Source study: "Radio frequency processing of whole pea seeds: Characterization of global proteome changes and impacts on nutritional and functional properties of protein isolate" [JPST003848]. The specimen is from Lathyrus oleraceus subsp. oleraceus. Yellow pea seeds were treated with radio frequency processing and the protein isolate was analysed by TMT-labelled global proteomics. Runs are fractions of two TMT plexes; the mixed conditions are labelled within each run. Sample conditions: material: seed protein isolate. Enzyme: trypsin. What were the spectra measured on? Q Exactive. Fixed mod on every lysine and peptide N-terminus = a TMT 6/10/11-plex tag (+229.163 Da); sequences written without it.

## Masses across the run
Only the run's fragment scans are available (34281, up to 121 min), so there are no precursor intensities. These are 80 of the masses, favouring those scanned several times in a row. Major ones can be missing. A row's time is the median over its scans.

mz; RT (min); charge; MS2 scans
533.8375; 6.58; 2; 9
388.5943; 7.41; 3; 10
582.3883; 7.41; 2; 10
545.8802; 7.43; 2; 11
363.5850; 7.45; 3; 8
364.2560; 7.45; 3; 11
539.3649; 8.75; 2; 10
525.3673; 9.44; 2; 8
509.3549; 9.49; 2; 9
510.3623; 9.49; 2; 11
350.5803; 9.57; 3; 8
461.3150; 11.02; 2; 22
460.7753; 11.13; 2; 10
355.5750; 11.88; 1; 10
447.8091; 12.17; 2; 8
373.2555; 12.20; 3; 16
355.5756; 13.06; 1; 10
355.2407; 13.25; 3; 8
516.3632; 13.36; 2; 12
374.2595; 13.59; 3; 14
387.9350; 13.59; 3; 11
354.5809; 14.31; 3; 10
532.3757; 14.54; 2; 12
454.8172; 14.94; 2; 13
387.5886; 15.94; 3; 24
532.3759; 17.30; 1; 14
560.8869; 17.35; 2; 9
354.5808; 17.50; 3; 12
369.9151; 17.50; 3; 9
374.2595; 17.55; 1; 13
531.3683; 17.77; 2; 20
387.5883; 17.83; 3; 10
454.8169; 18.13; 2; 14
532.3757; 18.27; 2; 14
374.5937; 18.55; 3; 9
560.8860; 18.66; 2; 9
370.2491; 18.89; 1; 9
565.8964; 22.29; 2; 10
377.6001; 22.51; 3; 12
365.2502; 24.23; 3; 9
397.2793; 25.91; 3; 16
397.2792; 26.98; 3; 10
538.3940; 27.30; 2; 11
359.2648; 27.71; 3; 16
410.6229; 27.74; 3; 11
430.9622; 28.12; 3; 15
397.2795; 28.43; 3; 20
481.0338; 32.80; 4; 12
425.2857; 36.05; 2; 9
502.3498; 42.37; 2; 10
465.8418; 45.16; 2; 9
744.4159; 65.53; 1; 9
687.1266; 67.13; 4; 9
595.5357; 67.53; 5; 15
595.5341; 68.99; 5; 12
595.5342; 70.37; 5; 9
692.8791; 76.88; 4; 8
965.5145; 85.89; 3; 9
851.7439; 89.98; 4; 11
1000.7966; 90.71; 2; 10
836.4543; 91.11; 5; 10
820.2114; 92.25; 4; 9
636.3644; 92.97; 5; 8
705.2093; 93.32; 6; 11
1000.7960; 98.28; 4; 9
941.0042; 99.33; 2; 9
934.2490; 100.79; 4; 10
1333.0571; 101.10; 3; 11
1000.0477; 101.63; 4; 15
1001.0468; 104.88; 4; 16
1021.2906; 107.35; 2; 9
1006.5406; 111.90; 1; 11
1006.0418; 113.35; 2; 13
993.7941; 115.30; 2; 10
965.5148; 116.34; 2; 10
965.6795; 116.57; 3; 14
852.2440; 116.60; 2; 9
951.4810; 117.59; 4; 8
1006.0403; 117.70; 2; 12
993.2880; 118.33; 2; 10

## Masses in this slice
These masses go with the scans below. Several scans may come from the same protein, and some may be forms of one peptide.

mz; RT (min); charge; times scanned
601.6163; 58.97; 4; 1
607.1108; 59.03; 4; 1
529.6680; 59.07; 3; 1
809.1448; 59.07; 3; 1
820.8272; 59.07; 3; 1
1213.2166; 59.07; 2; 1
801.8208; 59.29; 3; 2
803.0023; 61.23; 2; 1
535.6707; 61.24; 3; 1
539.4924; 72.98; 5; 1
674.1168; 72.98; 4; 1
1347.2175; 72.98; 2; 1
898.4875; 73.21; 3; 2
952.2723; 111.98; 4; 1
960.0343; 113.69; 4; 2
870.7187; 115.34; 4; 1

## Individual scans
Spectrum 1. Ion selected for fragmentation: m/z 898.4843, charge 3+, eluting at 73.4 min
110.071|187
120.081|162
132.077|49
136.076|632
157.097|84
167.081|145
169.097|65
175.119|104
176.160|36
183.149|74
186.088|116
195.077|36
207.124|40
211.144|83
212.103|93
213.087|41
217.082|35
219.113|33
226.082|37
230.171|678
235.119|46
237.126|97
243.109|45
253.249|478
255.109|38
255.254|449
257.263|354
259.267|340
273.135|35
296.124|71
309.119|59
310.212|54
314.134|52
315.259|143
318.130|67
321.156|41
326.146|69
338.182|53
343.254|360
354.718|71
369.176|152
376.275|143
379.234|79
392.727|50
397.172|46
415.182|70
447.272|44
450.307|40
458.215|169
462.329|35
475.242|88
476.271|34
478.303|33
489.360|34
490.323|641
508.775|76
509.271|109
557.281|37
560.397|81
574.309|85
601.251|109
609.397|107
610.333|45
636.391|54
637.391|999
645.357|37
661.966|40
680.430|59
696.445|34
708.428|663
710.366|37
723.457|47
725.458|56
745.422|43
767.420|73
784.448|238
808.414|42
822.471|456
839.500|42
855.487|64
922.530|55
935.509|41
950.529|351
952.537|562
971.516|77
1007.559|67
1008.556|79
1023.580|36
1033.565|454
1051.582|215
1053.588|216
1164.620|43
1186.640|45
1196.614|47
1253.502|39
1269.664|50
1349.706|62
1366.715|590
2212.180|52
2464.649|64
ID: IFFANQTYLPSETPAPLVHYR (confidence 99%)
Source protein: Seed linoleate 9S-lipoxygenase-3 (LOX1.3, P09918)
Identified fragments: 175.119 is y1 +R, 338.182 is y2 +Y, 475.242 is y3 +H, 574.309 is y4 +V, 784.448 is y6 +PL, 392.727 is y6^2, 855.487 is y7 +A, 952.537 is y8 +P, 1053.588 is y9 +T, 1269.664 is y11 +SE, 1366.715 is y12 +P, 343.254 is b1 +I, 490.323 is b2 +F, 637.391 is b3 +F, 708.428 is b4 +A, 822.471 is b5 +N, 950.529 is b6 +Q, 1051.582 is b7 +T, 321.156 is y2-NH3, 458.215 is y3-NH3, 557.281 is y4-NH3, 767.420 is y6-NH3, 935.509 is y8-NH3, 1164.620 is y10-H2O, 1033.565 is b7-H2O, 315.259 is a1, 462.329 is a2, 609.397 is a3, 680.430 is a4, 922.530 is a6, 1023.580 is a7, 169.097 is int PA, 183.149 is int LP-CO, 186.088 is int AN, 211.144 is int LP, 217.082 is int SE, 219.113 is int FA, 243.109 is int NQ, 296.124 is int PSE-H2O, 310.212 is int PLV, 314.134 is int PSE, 318.130 is int SET, 379.234 is int PAPL, 415.182 is int PSET, 447.272 is int PLVH, 478.303 is int PAPLV, 610.333 is int PLVHY, 110.071 is Imm-H, 120.081 is Imm-F, 136.076 is Imm-Y, 230.171 is tag ion

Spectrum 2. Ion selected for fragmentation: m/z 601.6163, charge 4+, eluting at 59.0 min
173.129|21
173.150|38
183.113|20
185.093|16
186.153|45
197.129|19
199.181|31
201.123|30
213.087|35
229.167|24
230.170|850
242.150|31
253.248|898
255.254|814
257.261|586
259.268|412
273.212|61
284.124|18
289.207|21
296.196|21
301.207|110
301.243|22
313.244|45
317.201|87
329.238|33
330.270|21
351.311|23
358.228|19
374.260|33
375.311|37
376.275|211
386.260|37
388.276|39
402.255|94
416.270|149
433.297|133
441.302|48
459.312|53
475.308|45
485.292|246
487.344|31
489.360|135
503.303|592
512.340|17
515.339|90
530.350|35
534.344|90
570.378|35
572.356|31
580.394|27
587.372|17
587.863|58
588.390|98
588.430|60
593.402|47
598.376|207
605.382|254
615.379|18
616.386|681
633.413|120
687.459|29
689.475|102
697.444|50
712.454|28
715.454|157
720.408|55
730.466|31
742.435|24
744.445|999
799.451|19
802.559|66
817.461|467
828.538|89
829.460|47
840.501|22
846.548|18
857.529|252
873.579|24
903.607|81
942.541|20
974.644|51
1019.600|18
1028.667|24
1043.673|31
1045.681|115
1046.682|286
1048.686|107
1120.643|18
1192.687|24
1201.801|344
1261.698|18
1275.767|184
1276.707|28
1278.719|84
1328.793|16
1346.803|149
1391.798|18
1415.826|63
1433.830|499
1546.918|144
ID: SVSLQLISATKPDATGK (confidence 99%)
Source protein: Seed linoleate 9S-lipoxygenase-3 (LOX1.3, P09918)
Identified fragments: 376.275 is y1 +K, 433.297 is y2 +G, 534.344 is y3 +T, 605.382 is y4 +A, 720.408 is y5 +D, 817.461 is y6 +P, 587.863 is y7^2 +K, 1275.767 is y8 +T, 1346.803 is y9 +A, 1433.830 is y10 +S, 1546.918 is y11 +I, 317.201 is b1 +S, 416.270 is b2 +V, 503.303 is b3 +S, 616.386 is b4 +L, 744.445 is b5 +Q, 857.529 is b6 +L, 587.372 is y4-H2O, 799.451 is y6-H2O, 1328.793 is y9-H2O, 1415.826 is y10-H2O, 485.292 is b3-H2O, 598.376 is b4-H2O, 840.501 is b6-NH3, 289.207 is a1, 388.276 is a2, 475.308 is a3, 588.390 is a4, 173.129 is int SL-CO, 183.113 is int SL-H2O, 185.093 is int PD-CO, 201.123 is int SL, 213.087 is int PD, 242.150 is int LQ, 284.124 is int PDA, 441.302 is int TK-H2O, 459.312 is int TK, 512.340 is int ATK-H2O, 530.350 is int ATK, 230.170 is tag ion

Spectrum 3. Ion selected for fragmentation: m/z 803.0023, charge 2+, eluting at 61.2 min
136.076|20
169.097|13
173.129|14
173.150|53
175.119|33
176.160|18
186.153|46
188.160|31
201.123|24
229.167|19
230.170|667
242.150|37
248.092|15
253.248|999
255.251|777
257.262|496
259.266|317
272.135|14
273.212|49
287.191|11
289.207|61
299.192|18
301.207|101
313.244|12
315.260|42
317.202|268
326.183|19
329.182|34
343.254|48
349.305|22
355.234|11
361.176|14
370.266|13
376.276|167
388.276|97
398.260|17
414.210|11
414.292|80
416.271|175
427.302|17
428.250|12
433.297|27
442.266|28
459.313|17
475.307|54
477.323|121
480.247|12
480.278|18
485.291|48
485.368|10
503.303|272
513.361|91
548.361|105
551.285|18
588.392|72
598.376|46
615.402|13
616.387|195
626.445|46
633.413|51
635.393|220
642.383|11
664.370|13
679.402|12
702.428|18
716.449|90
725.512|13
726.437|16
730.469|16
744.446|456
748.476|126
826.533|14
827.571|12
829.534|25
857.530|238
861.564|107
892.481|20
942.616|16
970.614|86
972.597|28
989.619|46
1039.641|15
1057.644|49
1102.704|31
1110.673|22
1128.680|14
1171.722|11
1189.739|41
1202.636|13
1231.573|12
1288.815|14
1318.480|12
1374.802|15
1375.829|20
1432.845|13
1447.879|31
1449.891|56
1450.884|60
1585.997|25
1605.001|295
Relative to scan 2, the neutral mass is about 798.45 Da lighter. Recurring here: that scan's b1, b2, b3, b4, b5, b6 and y1. Shifted by that mass: scan 2's y8 to 477.323 (y2 here), y9 to 548.361 (y3 here), y10 to 635.393 (y4 here), y11 to 748.476 (y5 here).
ID: SVSLQLISATK (confidence 99%)
Source protein: Seed linoleate 9S-lipoxygenase-3 (LOX1.3, P09918) (or a close relative)
Identified fragments: 376.276 is y1 +K, 477.323 is y2 +T, 548.361 is y3 +A, 635.393 is y4 +S, 748.476 is y5 +I, 861.564 is y6 +L, 989.619 is y7 +Q, 1102.704 is y8 +L, 1189.739 is y9 +S, 1288.815 is y10 +V, 317.202 is b1 +S, 416.271 is b2 +V, 503.303 is b3 +S, 616.387 is b4 +L, 744.446 is b5 +Q, 857.530 is b6 +L, 970.614 is b7 +I, 1057.644 is b8 +S, 1128.680 is b9 +A, 459.313 is y2-H2O, 730.469 is y5-H2O, 972.597 is y7-NH3, 1171.722 is y9-H2O, 398.260 is b2-H2O, 485.291 is b3-H2O, 598.376 is b4-H2O, 726.437 is b5-H2O, 1039.641 is b8-H2O, 1110.673 is b9-H2O, 289.207 is a1, 388.276 is a2, 475.307 is a3, 588.392 is a4, 716.449 is a5, 829.534 is a6, 942.616 is a7, 1605.001 is precursor, 329.182 is int SLQ, 355.234 is int LQL, 428.250 is int VSLQ, 442.266 is int SLQL, 230.170 is tag ion

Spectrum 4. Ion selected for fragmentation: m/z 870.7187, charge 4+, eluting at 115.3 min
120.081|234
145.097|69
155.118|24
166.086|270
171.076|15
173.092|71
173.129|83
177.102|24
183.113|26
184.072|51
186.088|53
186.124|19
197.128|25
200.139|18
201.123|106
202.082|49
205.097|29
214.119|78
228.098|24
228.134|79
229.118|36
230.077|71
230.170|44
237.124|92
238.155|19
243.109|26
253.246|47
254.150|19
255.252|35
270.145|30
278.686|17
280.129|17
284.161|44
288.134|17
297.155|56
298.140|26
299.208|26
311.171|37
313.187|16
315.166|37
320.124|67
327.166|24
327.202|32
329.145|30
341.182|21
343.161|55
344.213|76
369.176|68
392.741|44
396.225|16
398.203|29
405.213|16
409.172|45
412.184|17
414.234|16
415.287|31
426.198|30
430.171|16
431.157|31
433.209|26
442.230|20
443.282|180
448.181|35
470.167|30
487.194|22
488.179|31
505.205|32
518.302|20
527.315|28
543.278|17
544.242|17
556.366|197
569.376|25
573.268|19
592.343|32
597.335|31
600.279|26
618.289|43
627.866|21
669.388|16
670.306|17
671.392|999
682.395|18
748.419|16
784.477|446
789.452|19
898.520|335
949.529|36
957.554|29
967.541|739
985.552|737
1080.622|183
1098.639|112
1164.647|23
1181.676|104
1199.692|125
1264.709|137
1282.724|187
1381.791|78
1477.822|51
ID: NVLDINSLTTVGGVIGQGFDILGSTVDNLTAF (confidence 90%)
Source protein: Seed linoleate 9S-lipoxygenase-3 (LOX1.3, P09918)
Identified fragments: 166.086 is y1 +F, 237.124 is y2 +A, 344.213 is b1 +N, 443.282 is b2 +V, 556.366 is b3 +L, 671.392 is b4 +D, 784.477 is b5 +I, 898.520 is b6 +N, 985.552 is b7 +S, 1098.639 is b8 +L, 1199.692 is b9 +T, 967.541 is b7-H2O, 1080.622 is b8-H2O, 1181.676 is b9-H2O, 1282.724 is b10-H2O, 1381.791 is b11-H2O, 415.287 is a2, 957.554 is a7, 145.097 is int TA-CO, 173.092 is int TA, 173.129 is int SL-CO, 177.102 is int GF-CO, 183.113 is int SL-H2O, 184.072 is int NS-H2O, 186.088 is int GQ, 200.139 is int IN-CO, 201.123 is int SL, 202.082 is int NS, 205.097 is int GF, 214.119 is int VGG, 228.134 is int IN, 229.118 is int LD, 230.077 is int DN, 243.109 is int GQG, 297.155 is int INS-H2O, 313.187 is int VGGV, 315.166 is int INS, 320.124 is int GFD, 327.202 is int GGVI, 329.145 is int VDN, 343.161 is int DIN, 433.209 is int GFDI, 442.230 is int VDNL, 448.181 is int QGFD, 120.081 is Imm-F, 230.170 is tag ion

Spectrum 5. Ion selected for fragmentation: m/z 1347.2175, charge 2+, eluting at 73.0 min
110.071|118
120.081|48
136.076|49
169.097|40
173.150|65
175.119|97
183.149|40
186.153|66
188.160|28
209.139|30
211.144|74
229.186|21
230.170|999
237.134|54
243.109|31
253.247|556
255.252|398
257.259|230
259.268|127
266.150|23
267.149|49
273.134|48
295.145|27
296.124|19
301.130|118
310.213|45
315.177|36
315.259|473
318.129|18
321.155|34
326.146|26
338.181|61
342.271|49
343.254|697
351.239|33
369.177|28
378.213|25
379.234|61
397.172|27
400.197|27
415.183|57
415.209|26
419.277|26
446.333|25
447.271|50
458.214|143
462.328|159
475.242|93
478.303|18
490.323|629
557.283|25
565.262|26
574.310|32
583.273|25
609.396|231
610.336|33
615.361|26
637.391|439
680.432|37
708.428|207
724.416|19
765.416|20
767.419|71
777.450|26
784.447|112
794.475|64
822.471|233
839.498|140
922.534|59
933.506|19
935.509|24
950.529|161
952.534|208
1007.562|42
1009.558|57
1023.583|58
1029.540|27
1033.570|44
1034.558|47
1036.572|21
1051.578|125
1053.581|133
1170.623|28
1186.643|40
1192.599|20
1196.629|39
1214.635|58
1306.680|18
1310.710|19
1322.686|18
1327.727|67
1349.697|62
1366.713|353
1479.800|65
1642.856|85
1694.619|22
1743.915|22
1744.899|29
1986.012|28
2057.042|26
The same neutral mass as scan 1, at another charge and at about the same time. Shared peaks include scan 1's y1, y2, y3, y4, y6, y8, y9 and y12.
ID: IFFANQTYLPSETPAPLVHYR (confidence 99%)
Source protein: Seed linoleate 9S-lipoxygenase-3 (LOX1.3, P09918)
Identified fragments: 175.119 is y1 +R, 338.181 is y2 +Y, 475.242 is y3 +H, 574.310 is y4 +V, 784.447 is y6 +PL, 952.534 is y8 +PA, 1053.581 is y9 +T, 1366.713 is y12 +PSE, 1479.800 is y13 +L, 1642.856 is y14 +Y, 1743.915 is y15 +T, 1986.012 is y17 +NQ, 2057.042 is y18 +A, 343.254 is b1 +I, 490.323 is b2 +F, 637.391 is b3 +F, 708.428 is b4 +A, 822.471 is b5 +N, 950.529 is b6 +Q, 1051.578 is b7 +T, 1214.635 is b8 +Y, 1327.727 is b9 +L, 321.155 is y2-NH3, 458.214 is y3-NH3, 557.283 is y4-NH3, 767.419 is y6-NH3, 935.509 is y8-NH3, 1349.697 is y12-NH3, 933.506 is b6-NH3, 1033.570 is b7-H2O, 1034.558 is b7-NH3, 1196.629 is b8-H2O, 315.259 is a1, 462.328 is a2, 609.396 is a3, 680.432 is a4, 794.475 is a5, 922.534 is a6, 1023.583 is a7, 1186.643 is a8, 169.097 is int PA, 183.149 is int LP-CO, 209.139 is int VH-CO, 211.144 is int LP, 237.134 is int VH, 243.109 is int NQ, 266.150 is int PAP, 267.149 is int FF-CO, 273.134 is int HY-CO, 295.145 is int FF, 301.130 is int HY, 310.213 is int PLV, 318.129 is int SET, 379.234 is int PAPL, 400.197 is int VHY, 415.183 is int PSET, 447.271 is int PLVH, 478.303 is int PAPLV, 583.273 is int PSETPA, 610.336 is int PLVHY, 615.361 is int PAPLVH, 110.071 is Imm-H, 120.081 is Imm-F, 136.076 is Imm-Y, 230.170 is tag ion

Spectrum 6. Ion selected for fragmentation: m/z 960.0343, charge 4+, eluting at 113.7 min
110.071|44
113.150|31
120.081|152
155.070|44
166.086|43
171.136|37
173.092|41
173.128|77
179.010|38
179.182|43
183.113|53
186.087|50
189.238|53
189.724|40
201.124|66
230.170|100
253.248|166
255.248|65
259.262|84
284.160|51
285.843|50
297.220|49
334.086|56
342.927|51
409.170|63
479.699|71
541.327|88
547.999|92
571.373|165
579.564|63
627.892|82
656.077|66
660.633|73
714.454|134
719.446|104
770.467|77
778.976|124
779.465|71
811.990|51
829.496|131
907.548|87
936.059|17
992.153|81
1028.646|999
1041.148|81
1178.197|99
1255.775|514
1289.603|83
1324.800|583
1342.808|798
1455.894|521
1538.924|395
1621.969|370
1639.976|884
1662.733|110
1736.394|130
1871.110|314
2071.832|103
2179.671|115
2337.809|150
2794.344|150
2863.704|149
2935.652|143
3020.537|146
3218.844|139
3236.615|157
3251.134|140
Relative to scan 4, this peptide measures about 357.26 Da heavier. The peaks in common include that scan's y1. Moved by the same mass: that scan's b4 to 1028.646 (b5 here), b6 to 1255.775 (b7 here), b7 to 1342.808 (b8 here), b8 to 1455.894 (b9 here).
ID: KNVLDINSLTTVGGVIGQGFDILGSTVDNLTAF (confidence 90%)
Source protein: Seed linoleate 9S-lipoxygenase-3 (LOX1.3, P09918)
Identified fragments: 166.086 is y1 +F, 1028.646 is b5, 571.373 is b6^2 +I, 1255.775 is b7 +N, 1342.808 is b8 +S, 1455.894 is b9 +L, 778.976 is b10^2 +T, 829.496 is b11^2 +T, 907.548 is b13^2 +VG, 1871.110 is b14 +G, 936.059 is b14^2, 3020.537 is y30-NH3, 1324.800 is b8-H2O, 719.446 is b9-H2O^2, 1538.924 is b10-H2O, 770.467 is b10-NH3^2, 1639.976 is b11-H2O, 173.092 is int TA, 173.128 is int SL-CO, 183.113 is int SL-H2O, 186.087 is int GQ, 201.124 is int SL, 120.081 is Imm-F, 230.170 is tag ion

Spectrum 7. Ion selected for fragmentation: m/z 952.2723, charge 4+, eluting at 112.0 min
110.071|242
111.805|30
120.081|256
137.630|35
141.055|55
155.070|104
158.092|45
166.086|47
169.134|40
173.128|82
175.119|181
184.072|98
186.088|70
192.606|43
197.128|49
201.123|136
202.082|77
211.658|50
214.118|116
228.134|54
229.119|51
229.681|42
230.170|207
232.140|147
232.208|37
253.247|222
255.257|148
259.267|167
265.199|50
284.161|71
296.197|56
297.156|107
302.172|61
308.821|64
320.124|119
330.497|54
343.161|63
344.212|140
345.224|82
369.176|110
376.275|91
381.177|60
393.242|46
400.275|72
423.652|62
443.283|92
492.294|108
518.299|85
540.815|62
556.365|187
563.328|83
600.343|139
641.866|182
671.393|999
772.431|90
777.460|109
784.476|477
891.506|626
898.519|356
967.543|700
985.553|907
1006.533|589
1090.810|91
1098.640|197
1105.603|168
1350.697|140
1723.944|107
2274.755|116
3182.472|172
Relative to scan 4, this peptide measures about 326.21 Da heavier. Recurring here: that scan's b1, b2, b3, b4, b5, b6, b7 and b8. Shifted by that mass: scan 4's y1 to 492.294 (y4 here), y2 to 563.328 (y5 here).
ID: NVLDINSLTTVGGVIGQGFDILGSTVDNLTAFLGR (confidence 99%)
Source protein: Seed linoleate 9S-lipoxygenase-3 (LOX1.3, P09918)
Identified fragments: 175.119 is y1 +R, 232.140 is y2 +G, 345.224 is y3 +L, 492.294 is y4 +F, 563.328 is y5 +A, 777.460 is y7 +LT, 891.506 is y8 +N, 1006.533 is y9 +D, 1105.603 is y10 +V, 1350.697 is y13 +GST, 344.212 is b1 +N, 443.283 is b2 +V, 556.365 is b3 +L, 671.393 is b4 +D, 784.476 is b5 +I, 898.519 is b6 +N, 985.553 is b7 +S, 1098.640 is b8 +L, 158.092 is y1-NH3, 967.543 is b7-H2O, 173.128 is int SL-CO, 184.072 is int NS-H2O, 186.088 is int GQ, 201.123 is int SL, 202.082 is int NS, 214.118 is int VGG, 228.134 is int IN, 229.119 is int LD, 284.161 is int SLT-H2O, 302.172 is int SLT, 320.124 is int GFD, 343.161 is int DIN, 120.081 is Imm-F, 230.170 is tag ion

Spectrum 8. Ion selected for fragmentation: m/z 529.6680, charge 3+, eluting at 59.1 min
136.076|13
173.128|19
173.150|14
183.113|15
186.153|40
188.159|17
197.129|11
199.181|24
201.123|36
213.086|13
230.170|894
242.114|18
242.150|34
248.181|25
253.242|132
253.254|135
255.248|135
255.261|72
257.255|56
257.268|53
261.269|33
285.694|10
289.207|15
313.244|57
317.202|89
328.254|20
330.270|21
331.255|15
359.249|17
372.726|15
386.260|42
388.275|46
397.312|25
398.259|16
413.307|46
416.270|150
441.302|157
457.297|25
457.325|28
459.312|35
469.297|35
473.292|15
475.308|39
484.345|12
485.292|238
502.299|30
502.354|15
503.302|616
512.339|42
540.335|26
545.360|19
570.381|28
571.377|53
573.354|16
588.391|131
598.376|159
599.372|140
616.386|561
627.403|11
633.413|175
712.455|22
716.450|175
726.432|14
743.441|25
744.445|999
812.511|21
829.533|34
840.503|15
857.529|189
Compared with scan 3, this peptide measures about 18.01 Da lighter. Recurring here: that scan's b1, b2, b3, b4, b5 and b6. Moved by the same mass: scan 3's y2 to 459.312.
ID: SVSLQLISAT[Dehydrated]K (confidence 90%)
Source protein: Seed linoleate 9S-lipoxygenase-3 (LOX1.3, P09918) (or a close relative)
Identified fragments: 459.312 is y2 +T[Dehydrated]K, 317.202 is b1 +S, 416.270 is b2 +V, 503.302 is b3 +S, 616.386 is b4 +L, 744.445 is b5 +Q, 857.529 is b6 +L, 359.249 is y1-NH3, 441.302 is y2-H2O, 512.339 is y3-H2O, 599.372 is y4-H2O, 712.455 is y5-H2O, 398.259 is b2-H2O, 485.292 is b3-H2O, 598.376 is b4-H2O, 726.432 is b5-H2O, 840.503 is b6-NH3, 289.207 is a1, 388.275 is a2, 475.308 is a3, 588.391 is a4, 716.450 is a5, 829.533 is a6, 173.128 is int SL-CO, 183.113 is int SL-H2O, 201.123 is int SL, 242.114 is int SAT[Dehydrated], 242.150 is int LQ, 230.170 is tag ion

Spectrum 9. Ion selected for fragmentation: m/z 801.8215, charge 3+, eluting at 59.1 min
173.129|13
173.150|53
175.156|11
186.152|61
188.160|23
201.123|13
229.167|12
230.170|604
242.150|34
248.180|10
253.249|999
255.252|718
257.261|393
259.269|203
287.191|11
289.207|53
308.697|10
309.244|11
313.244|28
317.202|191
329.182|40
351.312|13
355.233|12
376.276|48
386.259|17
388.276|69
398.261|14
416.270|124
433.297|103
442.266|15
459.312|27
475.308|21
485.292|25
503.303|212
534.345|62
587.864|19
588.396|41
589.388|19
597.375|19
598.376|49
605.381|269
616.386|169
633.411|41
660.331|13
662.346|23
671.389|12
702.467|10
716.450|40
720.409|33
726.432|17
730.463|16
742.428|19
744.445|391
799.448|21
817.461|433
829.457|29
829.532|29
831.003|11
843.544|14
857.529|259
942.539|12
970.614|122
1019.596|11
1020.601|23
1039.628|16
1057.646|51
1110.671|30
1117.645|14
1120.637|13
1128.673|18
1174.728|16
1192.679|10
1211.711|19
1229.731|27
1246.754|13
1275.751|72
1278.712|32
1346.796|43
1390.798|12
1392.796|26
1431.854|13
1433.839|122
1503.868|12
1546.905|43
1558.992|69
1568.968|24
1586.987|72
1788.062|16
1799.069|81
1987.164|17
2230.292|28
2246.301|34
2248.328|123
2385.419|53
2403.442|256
The same neutral mass as scan 2, in a different charge state and at about the same time. The peaks in common include scan 2's y2, y3, y4, y5, y6, y7^2, y9 and y10.
ID: SVSLQLISATKPDATGK (confidence 99%)
Source protein: Seed linoleate 9S-lipoxygenase-3 (LOX1.3, P09918)
Identified fragments: 376.276 is y1 +K, 433.297 is y2 +G, 534.345 is y3 +T, 605.381 is y4 +A, 720.409 is y5 +D, 817.461 is y6 +P, 1174.728 is y7 +K, 587.864 is y7^2, 1346.796 is y9 +AT, 1433.839 is y10 +S, 1788.062 is y13 +QLI, 317.202 is b1 +S, 416.270 is b2 +V, 503.303 is b3 +S, 616.386 is b4 +L, 744.445 is b5 +Q, 857.529 is b6 +L, 970.614 is b7 +I, 1057.646 is b8 +S, 1128.673 is b9 +A, 1229.731 is b10 +T, 1586.987 is b11 +K, 1799.069 is b13 +PD, 799.448 is y6-H2O, 398.261 is b2-H2O, 485.292 is b3-H2O, 598.376 is b4-H2O, 726.432 is b5-H2O, 1039.628 is b8-H2O, 1110.671 is b9-H2O, 1211.711 is b10-H2O, 1568.968 is b11-H2O, 289.207 is a1, 388.276 is a2, 475.308 is a3, 588.396 is a4, 716.450 is a5, 829.532 is a6, 1558.992 is a11, 2403.442 is precursor, 173.129 is int SL-CO, 201.123 is int SL, 242.150 is int LQ, 329.182 is int SLQ, 355.233 is int LQL, 442.266 is int SLQL, 459.312 is int TK, 671.389 is int TKPD, 230.170 is tag ion

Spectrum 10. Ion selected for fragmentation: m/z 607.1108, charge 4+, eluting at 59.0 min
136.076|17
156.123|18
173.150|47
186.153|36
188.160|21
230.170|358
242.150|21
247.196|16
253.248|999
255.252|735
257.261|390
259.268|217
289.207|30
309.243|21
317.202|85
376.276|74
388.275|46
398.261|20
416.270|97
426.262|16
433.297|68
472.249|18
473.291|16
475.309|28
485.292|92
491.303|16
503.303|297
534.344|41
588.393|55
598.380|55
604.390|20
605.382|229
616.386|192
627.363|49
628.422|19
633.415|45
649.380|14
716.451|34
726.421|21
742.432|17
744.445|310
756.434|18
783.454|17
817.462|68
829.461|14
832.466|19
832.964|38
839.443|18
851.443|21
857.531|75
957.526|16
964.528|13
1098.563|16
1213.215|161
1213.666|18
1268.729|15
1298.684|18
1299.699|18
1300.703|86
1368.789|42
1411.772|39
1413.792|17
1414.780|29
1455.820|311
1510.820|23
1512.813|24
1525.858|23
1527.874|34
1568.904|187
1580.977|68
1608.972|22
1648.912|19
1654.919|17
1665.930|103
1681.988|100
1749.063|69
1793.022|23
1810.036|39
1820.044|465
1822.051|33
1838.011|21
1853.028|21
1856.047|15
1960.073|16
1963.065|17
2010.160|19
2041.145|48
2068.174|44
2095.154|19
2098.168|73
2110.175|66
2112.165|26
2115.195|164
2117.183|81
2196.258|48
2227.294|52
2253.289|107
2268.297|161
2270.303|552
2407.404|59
Against scan 9, the neutral mass is about 21.97 Da heavier. The peaks in common include scan 9's b3, b4, b5, b6, y1, y2, y3 and y4. Moved by the same mass: scan 9's y6 to 839.443, y9 to 1368.789, y10 to 1455.820, y13 to 1810.036.
ID: SVSLQLISATKPDATGK with a sodium ion in place of a proton (+21.982 Da) (unlocalised) (confidence 90%)
Source protein: Seed linoleate 9S-lipoxygenase-3 (LOX1.3, P09918)
Identified fragments: 376.276 is y1 +K, 433.297 is y2 +G, 534.344 is y3 +T, 605.382 is y4 +A, 839.443 is y6 +PD[Cation:Na], 649.380 is y8^2 +TK, 1368.789 is y9 +A, 1455.820 is y10 +S, 1568.904 is y11 +I, 1681.988 is y12 +L, 1810.036 is y13 +Q, 2010.160 is y15 +SL, 317.202 is b1 +S, 416.270 is b2 +V, 503.303 is b3 +S, 616.386 is b4 +L, 744.445 is b5 +Q, 857.531 is b6 +L, 1793.022 is y13-NH3, 398.261 is b2-H2O, 485.292 is b3-H2O, 598.380 is b4-H2O, 289.207 is a1, 388.275 is a2, 475.309 is a3, 588.393 is a4, 716.451 is a5, 1213.215 is precursor^2, 230.170 is tag ion

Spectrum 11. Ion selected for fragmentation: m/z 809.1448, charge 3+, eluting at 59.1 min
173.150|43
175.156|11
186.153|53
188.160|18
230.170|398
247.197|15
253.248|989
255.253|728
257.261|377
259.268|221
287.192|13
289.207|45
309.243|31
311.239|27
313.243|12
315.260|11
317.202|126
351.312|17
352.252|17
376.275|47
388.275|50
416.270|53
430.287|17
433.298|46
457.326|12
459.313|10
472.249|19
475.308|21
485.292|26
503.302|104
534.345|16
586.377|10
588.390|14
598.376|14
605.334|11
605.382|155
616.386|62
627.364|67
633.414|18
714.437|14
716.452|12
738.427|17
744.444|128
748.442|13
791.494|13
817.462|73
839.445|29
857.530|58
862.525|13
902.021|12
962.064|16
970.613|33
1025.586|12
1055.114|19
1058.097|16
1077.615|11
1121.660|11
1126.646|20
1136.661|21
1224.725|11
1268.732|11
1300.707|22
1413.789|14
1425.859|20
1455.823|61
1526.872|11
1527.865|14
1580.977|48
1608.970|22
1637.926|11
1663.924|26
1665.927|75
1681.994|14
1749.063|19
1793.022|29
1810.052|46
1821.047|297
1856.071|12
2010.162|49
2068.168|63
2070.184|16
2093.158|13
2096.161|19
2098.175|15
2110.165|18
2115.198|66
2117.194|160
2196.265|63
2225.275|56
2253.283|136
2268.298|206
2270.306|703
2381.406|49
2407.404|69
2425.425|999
The same neutral mass as scan 10, in a different charge state and at about the same time. Shared peaks include scan 10's y2, y3, y4, y6, y10, y12, y13 and y15.
ID: SVSLQLISATKPDATGK with a sodium ion in place of a proton (+21.982 Da); the site is not settled (confidence 90%)
Source protein: Seed linoleate 9S-lipoxygenase-3 (LOX1.3, P09918)
Identified fragments: 376.275 is y1 +K, 433.298 is y2 +G, 534.345 is y3 +T, 605.382 is y4 +A, 839.445 is y6 +PD[Cation:Na], 1455.823 is y10, 1681.994 is y12 +LI, 1810.052 is y13 +Q, 962.064 is y14^2 +L, 2010.162 is y15 +S, 1055.114 is y16^2 +V, 317.202 is b1 +S, 416.270 is b2 +V, 503.302 is b3 +S, 616.386 is b4 +L, 744.444 is b5 +Q, 857.530 is b6 +L, 970.613 is b7 +I, 1821.047 is b13, 1025.586 is b16^2 +ATG, 1793.022 is y13-NH3, 485.292 is b3-H2O, 598.376 is b4-H2O, 902.021 is b13-H2O^2, 289.207 is a1, 388.275 is a2, 475.308 is a3, 588.390 is a4, 716.452 is a5, 2425.425 is precursor, 230.170 is tag ion

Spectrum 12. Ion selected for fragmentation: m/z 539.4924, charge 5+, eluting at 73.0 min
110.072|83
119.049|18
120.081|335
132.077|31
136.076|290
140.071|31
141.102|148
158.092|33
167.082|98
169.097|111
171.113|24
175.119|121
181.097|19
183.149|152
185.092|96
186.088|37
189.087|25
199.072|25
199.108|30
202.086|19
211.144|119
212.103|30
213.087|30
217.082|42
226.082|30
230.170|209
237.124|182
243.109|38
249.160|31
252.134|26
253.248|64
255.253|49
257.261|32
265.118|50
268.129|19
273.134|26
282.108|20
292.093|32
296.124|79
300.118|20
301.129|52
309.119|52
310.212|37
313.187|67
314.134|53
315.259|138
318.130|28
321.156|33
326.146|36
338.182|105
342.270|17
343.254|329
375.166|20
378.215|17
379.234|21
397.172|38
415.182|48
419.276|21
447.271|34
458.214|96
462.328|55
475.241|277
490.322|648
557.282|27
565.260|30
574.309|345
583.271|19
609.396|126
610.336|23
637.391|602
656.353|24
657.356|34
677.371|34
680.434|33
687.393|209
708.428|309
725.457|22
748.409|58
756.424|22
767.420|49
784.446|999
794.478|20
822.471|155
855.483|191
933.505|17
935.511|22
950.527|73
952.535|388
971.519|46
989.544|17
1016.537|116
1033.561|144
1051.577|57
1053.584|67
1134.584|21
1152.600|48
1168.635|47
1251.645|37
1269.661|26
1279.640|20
The same neutral mass as scan 5, in a different charge state and at about the same time. The peaks in common include scan 5's b7, y1, y2, y3, y4, y6, y8 and y9.
ID: IFFANQTYLPSETPAPLVHYR (confidence 99%)
Source protein: Seed linoleate 9S-lipoxygenase-3 (LOX1.3, P09918)
Identified fragments: 175.119 is y1 +R, 338.182 is y2 +Y, 475.241 is y3 +H, 574.309 is y4 +V, 687.393 is y5 +L, 784.446 is y6 +P, 855.483 is y7 +A, 952.535 is y8 +P, 1053.584 is y9 +T, 1269.661 is y11 +SE, 343.254 is b1 +I, 490.322 is b2 +F, 637.391 is b3 +F, 708.428 is b4 +A, 822.471 is b5 +N, 950.527 is b6 +Q, 1051.577 is b7 +T, 158.092 is y1-NH3, 321.156 is y2-NH3, 458.214 is y3-NH3, 557.282 is y4-NH3, 767.420 is y6-NH3, 935.511 is y8-NH3, 1251.645 is y11-H2O, 933.505 is b6-NH3, 1033.561 is b7-H2O, 315.259 is a1, 462.328 is a2, 609.396 is a3, 680.434 is a4, 794.478 is a5, 141.102 is int PA-CO, 167.082 is int PS-H2O, 169.097 is int PA, 171.113 is int TP-CO, 181.097 is int TP-H2O, 183.149 is int LP-CO, 185.092 is int PS, 186.088 is int AN, 189.087 is int SE-CO, 199.072 is int SE-H2O, 199.108 is int TP, 211.144 is int LP, 217.082 is int SE, 237.124 is int TY-CO, 243.109 is int NQ, 265.118 is int TY, 273.134 is int HY-CO, 296.124 is int PSE-H2O, 300.118 is int SET-H2O, 301.129 is int HY, 310.212 is int PLV, 314.134 is int PSE, 318.130 is int SET, 379.234 is int PAPL, 415.182 is int PSET, 447.271 is int PLVH, 583.271 is int PSETPA, 610.336 is int PLVHY, 110.072 is Imm-H, 120.081 is Imm-F, 136.076 is Imm-Y, 230.170 is tag ion

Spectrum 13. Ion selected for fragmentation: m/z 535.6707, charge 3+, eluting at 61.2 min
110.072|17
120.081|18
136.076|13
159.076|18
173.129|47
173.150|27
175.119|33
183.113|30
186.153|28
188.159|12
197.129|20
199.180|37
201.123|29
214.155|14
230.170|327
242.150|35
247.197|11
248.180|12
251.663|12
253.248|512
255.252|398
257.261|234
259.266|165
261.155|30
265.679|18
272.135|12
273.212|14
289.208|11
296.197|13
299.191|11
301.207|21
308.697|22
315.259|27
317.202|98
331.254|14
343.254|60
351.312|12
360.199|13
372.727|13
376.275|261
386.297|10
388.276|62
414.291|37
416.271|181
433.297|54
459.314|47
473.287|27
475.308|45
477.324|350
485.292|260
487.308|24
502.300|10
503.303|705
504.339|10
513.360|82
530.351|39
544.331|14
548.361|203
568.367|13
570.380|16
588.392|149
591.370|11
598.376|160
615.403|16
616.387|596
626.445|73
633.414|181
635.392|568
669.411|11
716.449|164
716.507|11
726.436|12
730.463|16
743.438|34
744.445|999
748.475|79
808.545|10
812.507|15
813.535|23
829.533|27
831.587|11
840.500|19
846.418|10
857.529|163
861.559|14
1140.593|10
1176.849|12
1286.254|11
Same neutral mass as scan 3, at another charge and at about the same time. Recurring here: scan 3's b5, b6, y1, y2, y3, y4, y5 and y6.
ID: SVSLQLISATK (confidence 99%)
Source protein: Seed linoleate 9S-lipoxygenase-3 (LOX1.3, P09918) (or a close relative)
Identified fragments: 376.275 is y1 +K, 477.324 is y2 +T, 548.361 is y3 +A, 635.392 is y4 +S, 748.475 is y5 +I, 861.559 is y6 +L, 317.202 is b1 +S, 416.271 is b2 +V, 503.303 is b3 +S, 616.387 is b4 +L, 744.445 is b5 +Q, 857.529 is b6 +L, 459.314 is y2-H2O, 530.351 is y3-H2O, 265.679 is y3-H2O^2, 730.463 is y5-H2O, 485.292 is b3-H2O, 598.376 is b4-H2O, 726.436 is b5-H2O, 840.500 is b6-NH3, 289.208 is a1, 388.276 is a2, 475.308 is a3, 588.392 is a4, 716.449 is a5, 829.533 is a6, 159.076 is int SA, 173.129 is int SL-CO, 183.113 is int SL-H2O, 201.123 is int SL, 214.155 is int LQ-CO, 242.150 is int LQ, 230.170 is tag ion

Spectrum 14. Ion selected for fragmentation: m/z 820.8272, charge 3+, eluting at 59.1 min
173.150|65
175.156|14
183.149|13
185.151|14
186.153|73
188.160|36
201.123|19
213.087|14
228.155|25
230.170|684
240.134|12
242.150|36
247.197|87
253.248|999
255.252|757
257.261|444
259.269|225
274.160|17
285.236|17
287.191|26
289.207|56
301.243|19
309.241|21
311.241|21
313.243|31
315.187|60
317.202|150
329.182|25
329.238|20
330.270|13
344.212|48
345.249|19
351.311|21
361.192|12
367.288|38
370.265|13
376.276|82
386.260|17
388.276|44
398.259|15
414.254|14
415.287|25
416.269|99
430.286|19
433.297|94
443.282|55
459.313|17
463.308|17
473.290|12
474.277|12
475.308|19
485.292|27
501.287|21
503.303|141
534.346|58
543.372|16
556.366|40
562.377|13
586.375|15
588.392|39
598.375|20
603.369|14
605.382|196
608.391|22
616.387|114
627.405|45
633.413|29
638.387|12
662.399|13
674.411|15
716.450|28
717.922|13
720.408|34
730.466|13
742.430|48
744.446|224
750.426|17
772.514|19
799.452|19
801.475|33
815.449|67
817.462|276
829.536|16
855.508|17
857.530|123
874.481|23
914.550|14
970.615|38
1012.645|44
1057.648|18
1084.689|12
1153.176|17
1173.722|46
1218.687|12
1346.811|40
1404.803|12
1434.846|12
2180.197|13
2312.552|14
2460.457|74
Compared with scan 9, the neutral mass is about 57.02 Da heavier. The peaks in common include scan 9's b1, b2, b3, b4, b5, b6, b7 and b8. Shifted by that mass: that scan's y1 to 433.297 (y2 here), y4 to 662.399 (y5 here), y6 to 874.481 (y7 here).
ID: SVSLQLISATKPDATGKG (confidence 99%)
Source protein: Seed linoleate 9S-lipoxygenase-3 (LOX1.3, P09918)
Identified fragments: 433.297 is y2 +KG, 662.399 is y5 +ATG, 874.481 is y7 +PD, 317.202 is b1 +S, 416.269 is b2 +V, 503.303 is b3 +S, 616.387 is b4 +L, 744.446 is b5 +Q, 857.530 is b6 +L, 970.615 is b7 +I, 1057.648 is b8 +S, 415.287 is y2-H2O, 473.290 is y3-NH3, 398.259 is b2-H2O, 485.292 is b3-H2O, 598.375 is b4-H2O, 289.207 is a1, 388.276 is a2, 475.308 is a3, 588.392 is a4, 716.450 is a5, 829.536 is a6, 2460.457 is precursor, 230.170 is tag ion

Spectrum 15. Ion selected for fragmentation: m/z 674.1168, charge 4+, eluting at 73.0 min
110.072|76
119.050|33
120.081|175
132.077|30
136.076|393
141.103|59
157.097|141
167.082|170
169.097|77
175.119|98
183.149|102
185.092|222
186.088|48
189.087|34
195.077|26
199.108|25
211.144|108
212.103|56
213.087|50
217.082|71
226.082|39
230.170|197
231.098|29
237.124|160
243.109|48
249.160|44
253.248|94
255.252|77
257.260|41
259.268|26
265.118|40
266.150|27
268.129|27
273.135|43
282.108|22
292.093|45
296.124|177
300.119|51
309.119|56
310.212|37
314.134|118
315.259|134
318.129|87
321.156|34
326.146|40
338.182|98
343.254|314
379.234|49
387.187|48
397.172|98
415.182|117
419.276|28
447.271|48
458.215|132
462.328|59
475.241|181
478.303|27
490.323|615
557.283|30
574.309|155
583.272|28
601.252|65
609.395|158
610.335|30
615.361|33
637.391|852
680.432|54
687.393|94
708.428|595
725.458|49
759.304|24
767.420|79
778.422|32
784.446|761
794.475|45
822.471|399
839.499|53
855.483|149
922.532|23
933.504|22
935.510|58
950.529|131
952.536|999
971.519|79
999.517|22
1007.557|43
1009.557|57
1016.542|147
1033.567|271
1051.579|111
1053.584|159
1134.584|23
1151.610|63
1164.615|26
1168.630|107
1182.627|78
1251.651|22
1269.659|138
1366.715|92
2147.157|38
Same neutral mass as scan 1, in a different charge state and at about the same time. Shared peaks include that scan's y3, y4, y6, y7, y8, y9, y11 and y12.
ID: IFFANQTYLPSETPAPLVHYR (confidence 99%)
Source protein: Seed linoleate 9S-lipoxygenase-3 (LOX1.3, P09918)
Identified fragments: 175.119 is y1 +R, 338.182 is y2 +Y, 475.241 is y3 +H, 574.309 is y4 +V, 687.393 is y5 +L, 784.446 is y6 +P, 855.483 is y7 +A, 952.536 is y8 +P, 1053.584 is y9 +T, 1182.627 is y10 +E, 1269.659 is y11 +S, 1366.715 is y12 +P, 343.254 is b1 +I, 490.323 is b2 +F, 637.391 is b3 +F, 708.428 is b4 +A, 822.471 is b5 +N, 950.529 is b6 +Q, 1051.579 is b7 +T, 321.156 is y2-NH3, 458.215 is y3-NH3, 557.283 is y4-NH3, 767.420 is y6-NH3, 935.510 is y8-NH3, 1164.615 is y10-H2O, 1251.651 is y11-H2O, 933.504 is b6-NH3, 1033.567 is b7-H2O, 315.259 is a1, 462.328 is a2, 609.395 is a3, 680.432 is a4, 794.475 is a5, 922.532 is a6, 141.103 is int PA-CO, 157.097 is int PS-CO, 167.082 is int PS-H2O, 169.097 is int PA, 183.149 is int LP-CO, 185.092 is int PS, 186.088 is int AN, 189.087 is int SE-CO, 199.108 is int TP, 211.144 is int LP, 213.087 is int ET-H2O, 217.082 is int SE, 231.098 is int ET, 237.124 is int TY-CO, 243.109 is int NQ, 265.118 is int TY, 266.150 is int PAP, 296.124 is int PSE-H2O, 300.119 is int SET-H2O, 310.212 is int PLV, 314.134 is int PSE, 318.129 is int SET, 379.234 is int PAPL, 415.182 is int PSET, 447.271 is int PLVH, 478.303 is int PAPLV, 583.272 is int PSETPA, 610.335 is int PLVHY, 615.361 is int PAPLVH, 110.072 is Imm-H, 120.081 is Imm-F, 136.076 is Imm-Y, 230.170 is tag ion

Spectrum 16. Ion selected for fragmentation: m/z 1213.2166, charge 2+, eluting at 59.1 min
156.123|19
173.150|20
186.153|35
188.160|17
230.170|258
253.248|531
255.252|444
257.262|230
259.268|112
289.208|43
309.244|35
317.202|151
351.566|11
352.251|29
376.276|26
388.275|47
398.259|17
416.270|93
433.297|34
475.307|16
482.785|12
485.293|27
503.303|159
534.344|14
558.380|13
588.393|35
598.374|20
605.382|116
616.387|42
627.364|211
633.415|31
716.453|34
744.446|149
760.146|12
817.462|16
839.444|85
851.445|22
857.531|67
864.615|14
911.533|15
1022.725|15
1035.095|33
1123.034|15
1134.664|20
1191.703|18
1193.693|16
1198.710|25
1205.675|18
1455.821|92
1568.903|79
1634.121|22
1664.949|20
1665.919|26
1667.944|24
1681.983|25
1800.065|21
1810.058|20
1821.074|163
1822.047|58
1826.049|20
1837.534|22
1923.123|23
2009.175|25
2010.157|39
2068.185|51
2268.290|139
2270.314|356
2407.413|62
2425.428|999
The same neutral mass as scan 10, at another charge and at about the same time. Shared peaks include scan 10's y3, y4, y6, y10, y11, y12, y13 and y15.
ID: SVSLQLISATKPDATGK + a sodium ion in place of a proton (+21.982 Da) (site open) (confidence 90%)
Source protein: Seed linoleate 9S-lipoxygenase-3 (LOX1.3, P09918)
Identified fragments: 376.276 is y1 +K, 433.297 is y2 +G, 534.344 is y3 +T, 605.382 is y4 +A, 839.444 is y6 +PD[Cation:Na], 1455.821 is y10, 1568.903 is y11 +I, 1681.983 is y12 +L, 1810.058 is y13 +Q, 1923.123 is y14 +L, 2010.157 is y15 +S, 317.202 is b1 +S, 416.270 is b2 +V, 503.303 is b3 +S, 616.387 is b4 +L, 744.446 is b5 +Q, 857.531 is b6 +L, 1664.949 is y12-NH3, 398.259 is b2-H2O, 485.293 is b3-H2O, 598.374 is b4-H2O, 289.208 is a1, 388.275 is a2, 475.307 is a3, 588.393 is a4, 716.453 is a5, 2425.428 is precursor, 230.170 is tag ion

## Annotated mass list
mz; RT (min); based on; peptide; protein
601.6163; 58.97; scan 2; SVSLQLISATKPDATGK; LOX1.3
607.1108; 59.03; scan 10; SVSLQLISATKPDATGK + a sodium ion in place of a proton (+21.982 Da) (site open); LOX1.3
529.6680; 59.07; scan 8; SVSLQLISAT[Dehydrated]K; LOX1.3 (or a close relative)
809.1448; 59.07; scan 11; SVSLQLISATKPDATGK with a sodium ion in place of a proton (+21.982 Da) (unlocalised); LOX1.3
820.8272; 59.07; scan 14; SVSLQLISATKPDATGKG; LOX1.3
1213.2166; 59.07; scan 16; SVSLQLISATKPDATGK with a sodium ion in place of a proton (+21.982 Da) (unlocalised); LOX1.3
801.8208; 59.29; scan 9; SVSLQLISATKPDATGK; LOX1.3
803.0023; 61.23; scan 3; SVSLQLISATK; LOX1.3 (or a close relative)
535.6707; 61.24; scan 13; SVSLQLISATK; LOX1.3 (or a close relative)
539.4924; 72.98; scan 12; IFFANQTYLPSETPAPLVHYR; LOX1.3
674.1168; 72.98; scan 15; IFFANQTYLPSETPAPLVHYR; LOX1.3
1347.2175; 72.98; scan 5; IFFANQTYLPSETPAPLVHYR; LOX1.3
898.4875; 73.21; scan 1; IFFANQTYLPSETPAPLVHYR; LOX1.3
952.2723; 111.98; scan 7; NVLDINSLTTVGGVIGQGFDILGSTVDNLTAFLGR; LOX1.3
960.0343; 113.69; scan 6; KNVLDINSLTTVGGVIGQGFDILGSTVDNLTAF; LOX1.3
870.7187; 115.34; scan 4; NVLDINSLTTVGGVIGQGFDILGSTVDNLTAF; LOX1.3

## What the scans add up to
- Scans 1, 2, 3, 4, 5, 6, 7, 8, 9, 10, 11, 12, 13, 14, 15 and 16: 7 peptides of Seed linoleate 9S-lipoxygenase-3 (LOX1.3, P09918). These scans cover residues 24-77 and 163-183 of its 861 residues. 1 of the peptides could also come from a close relative.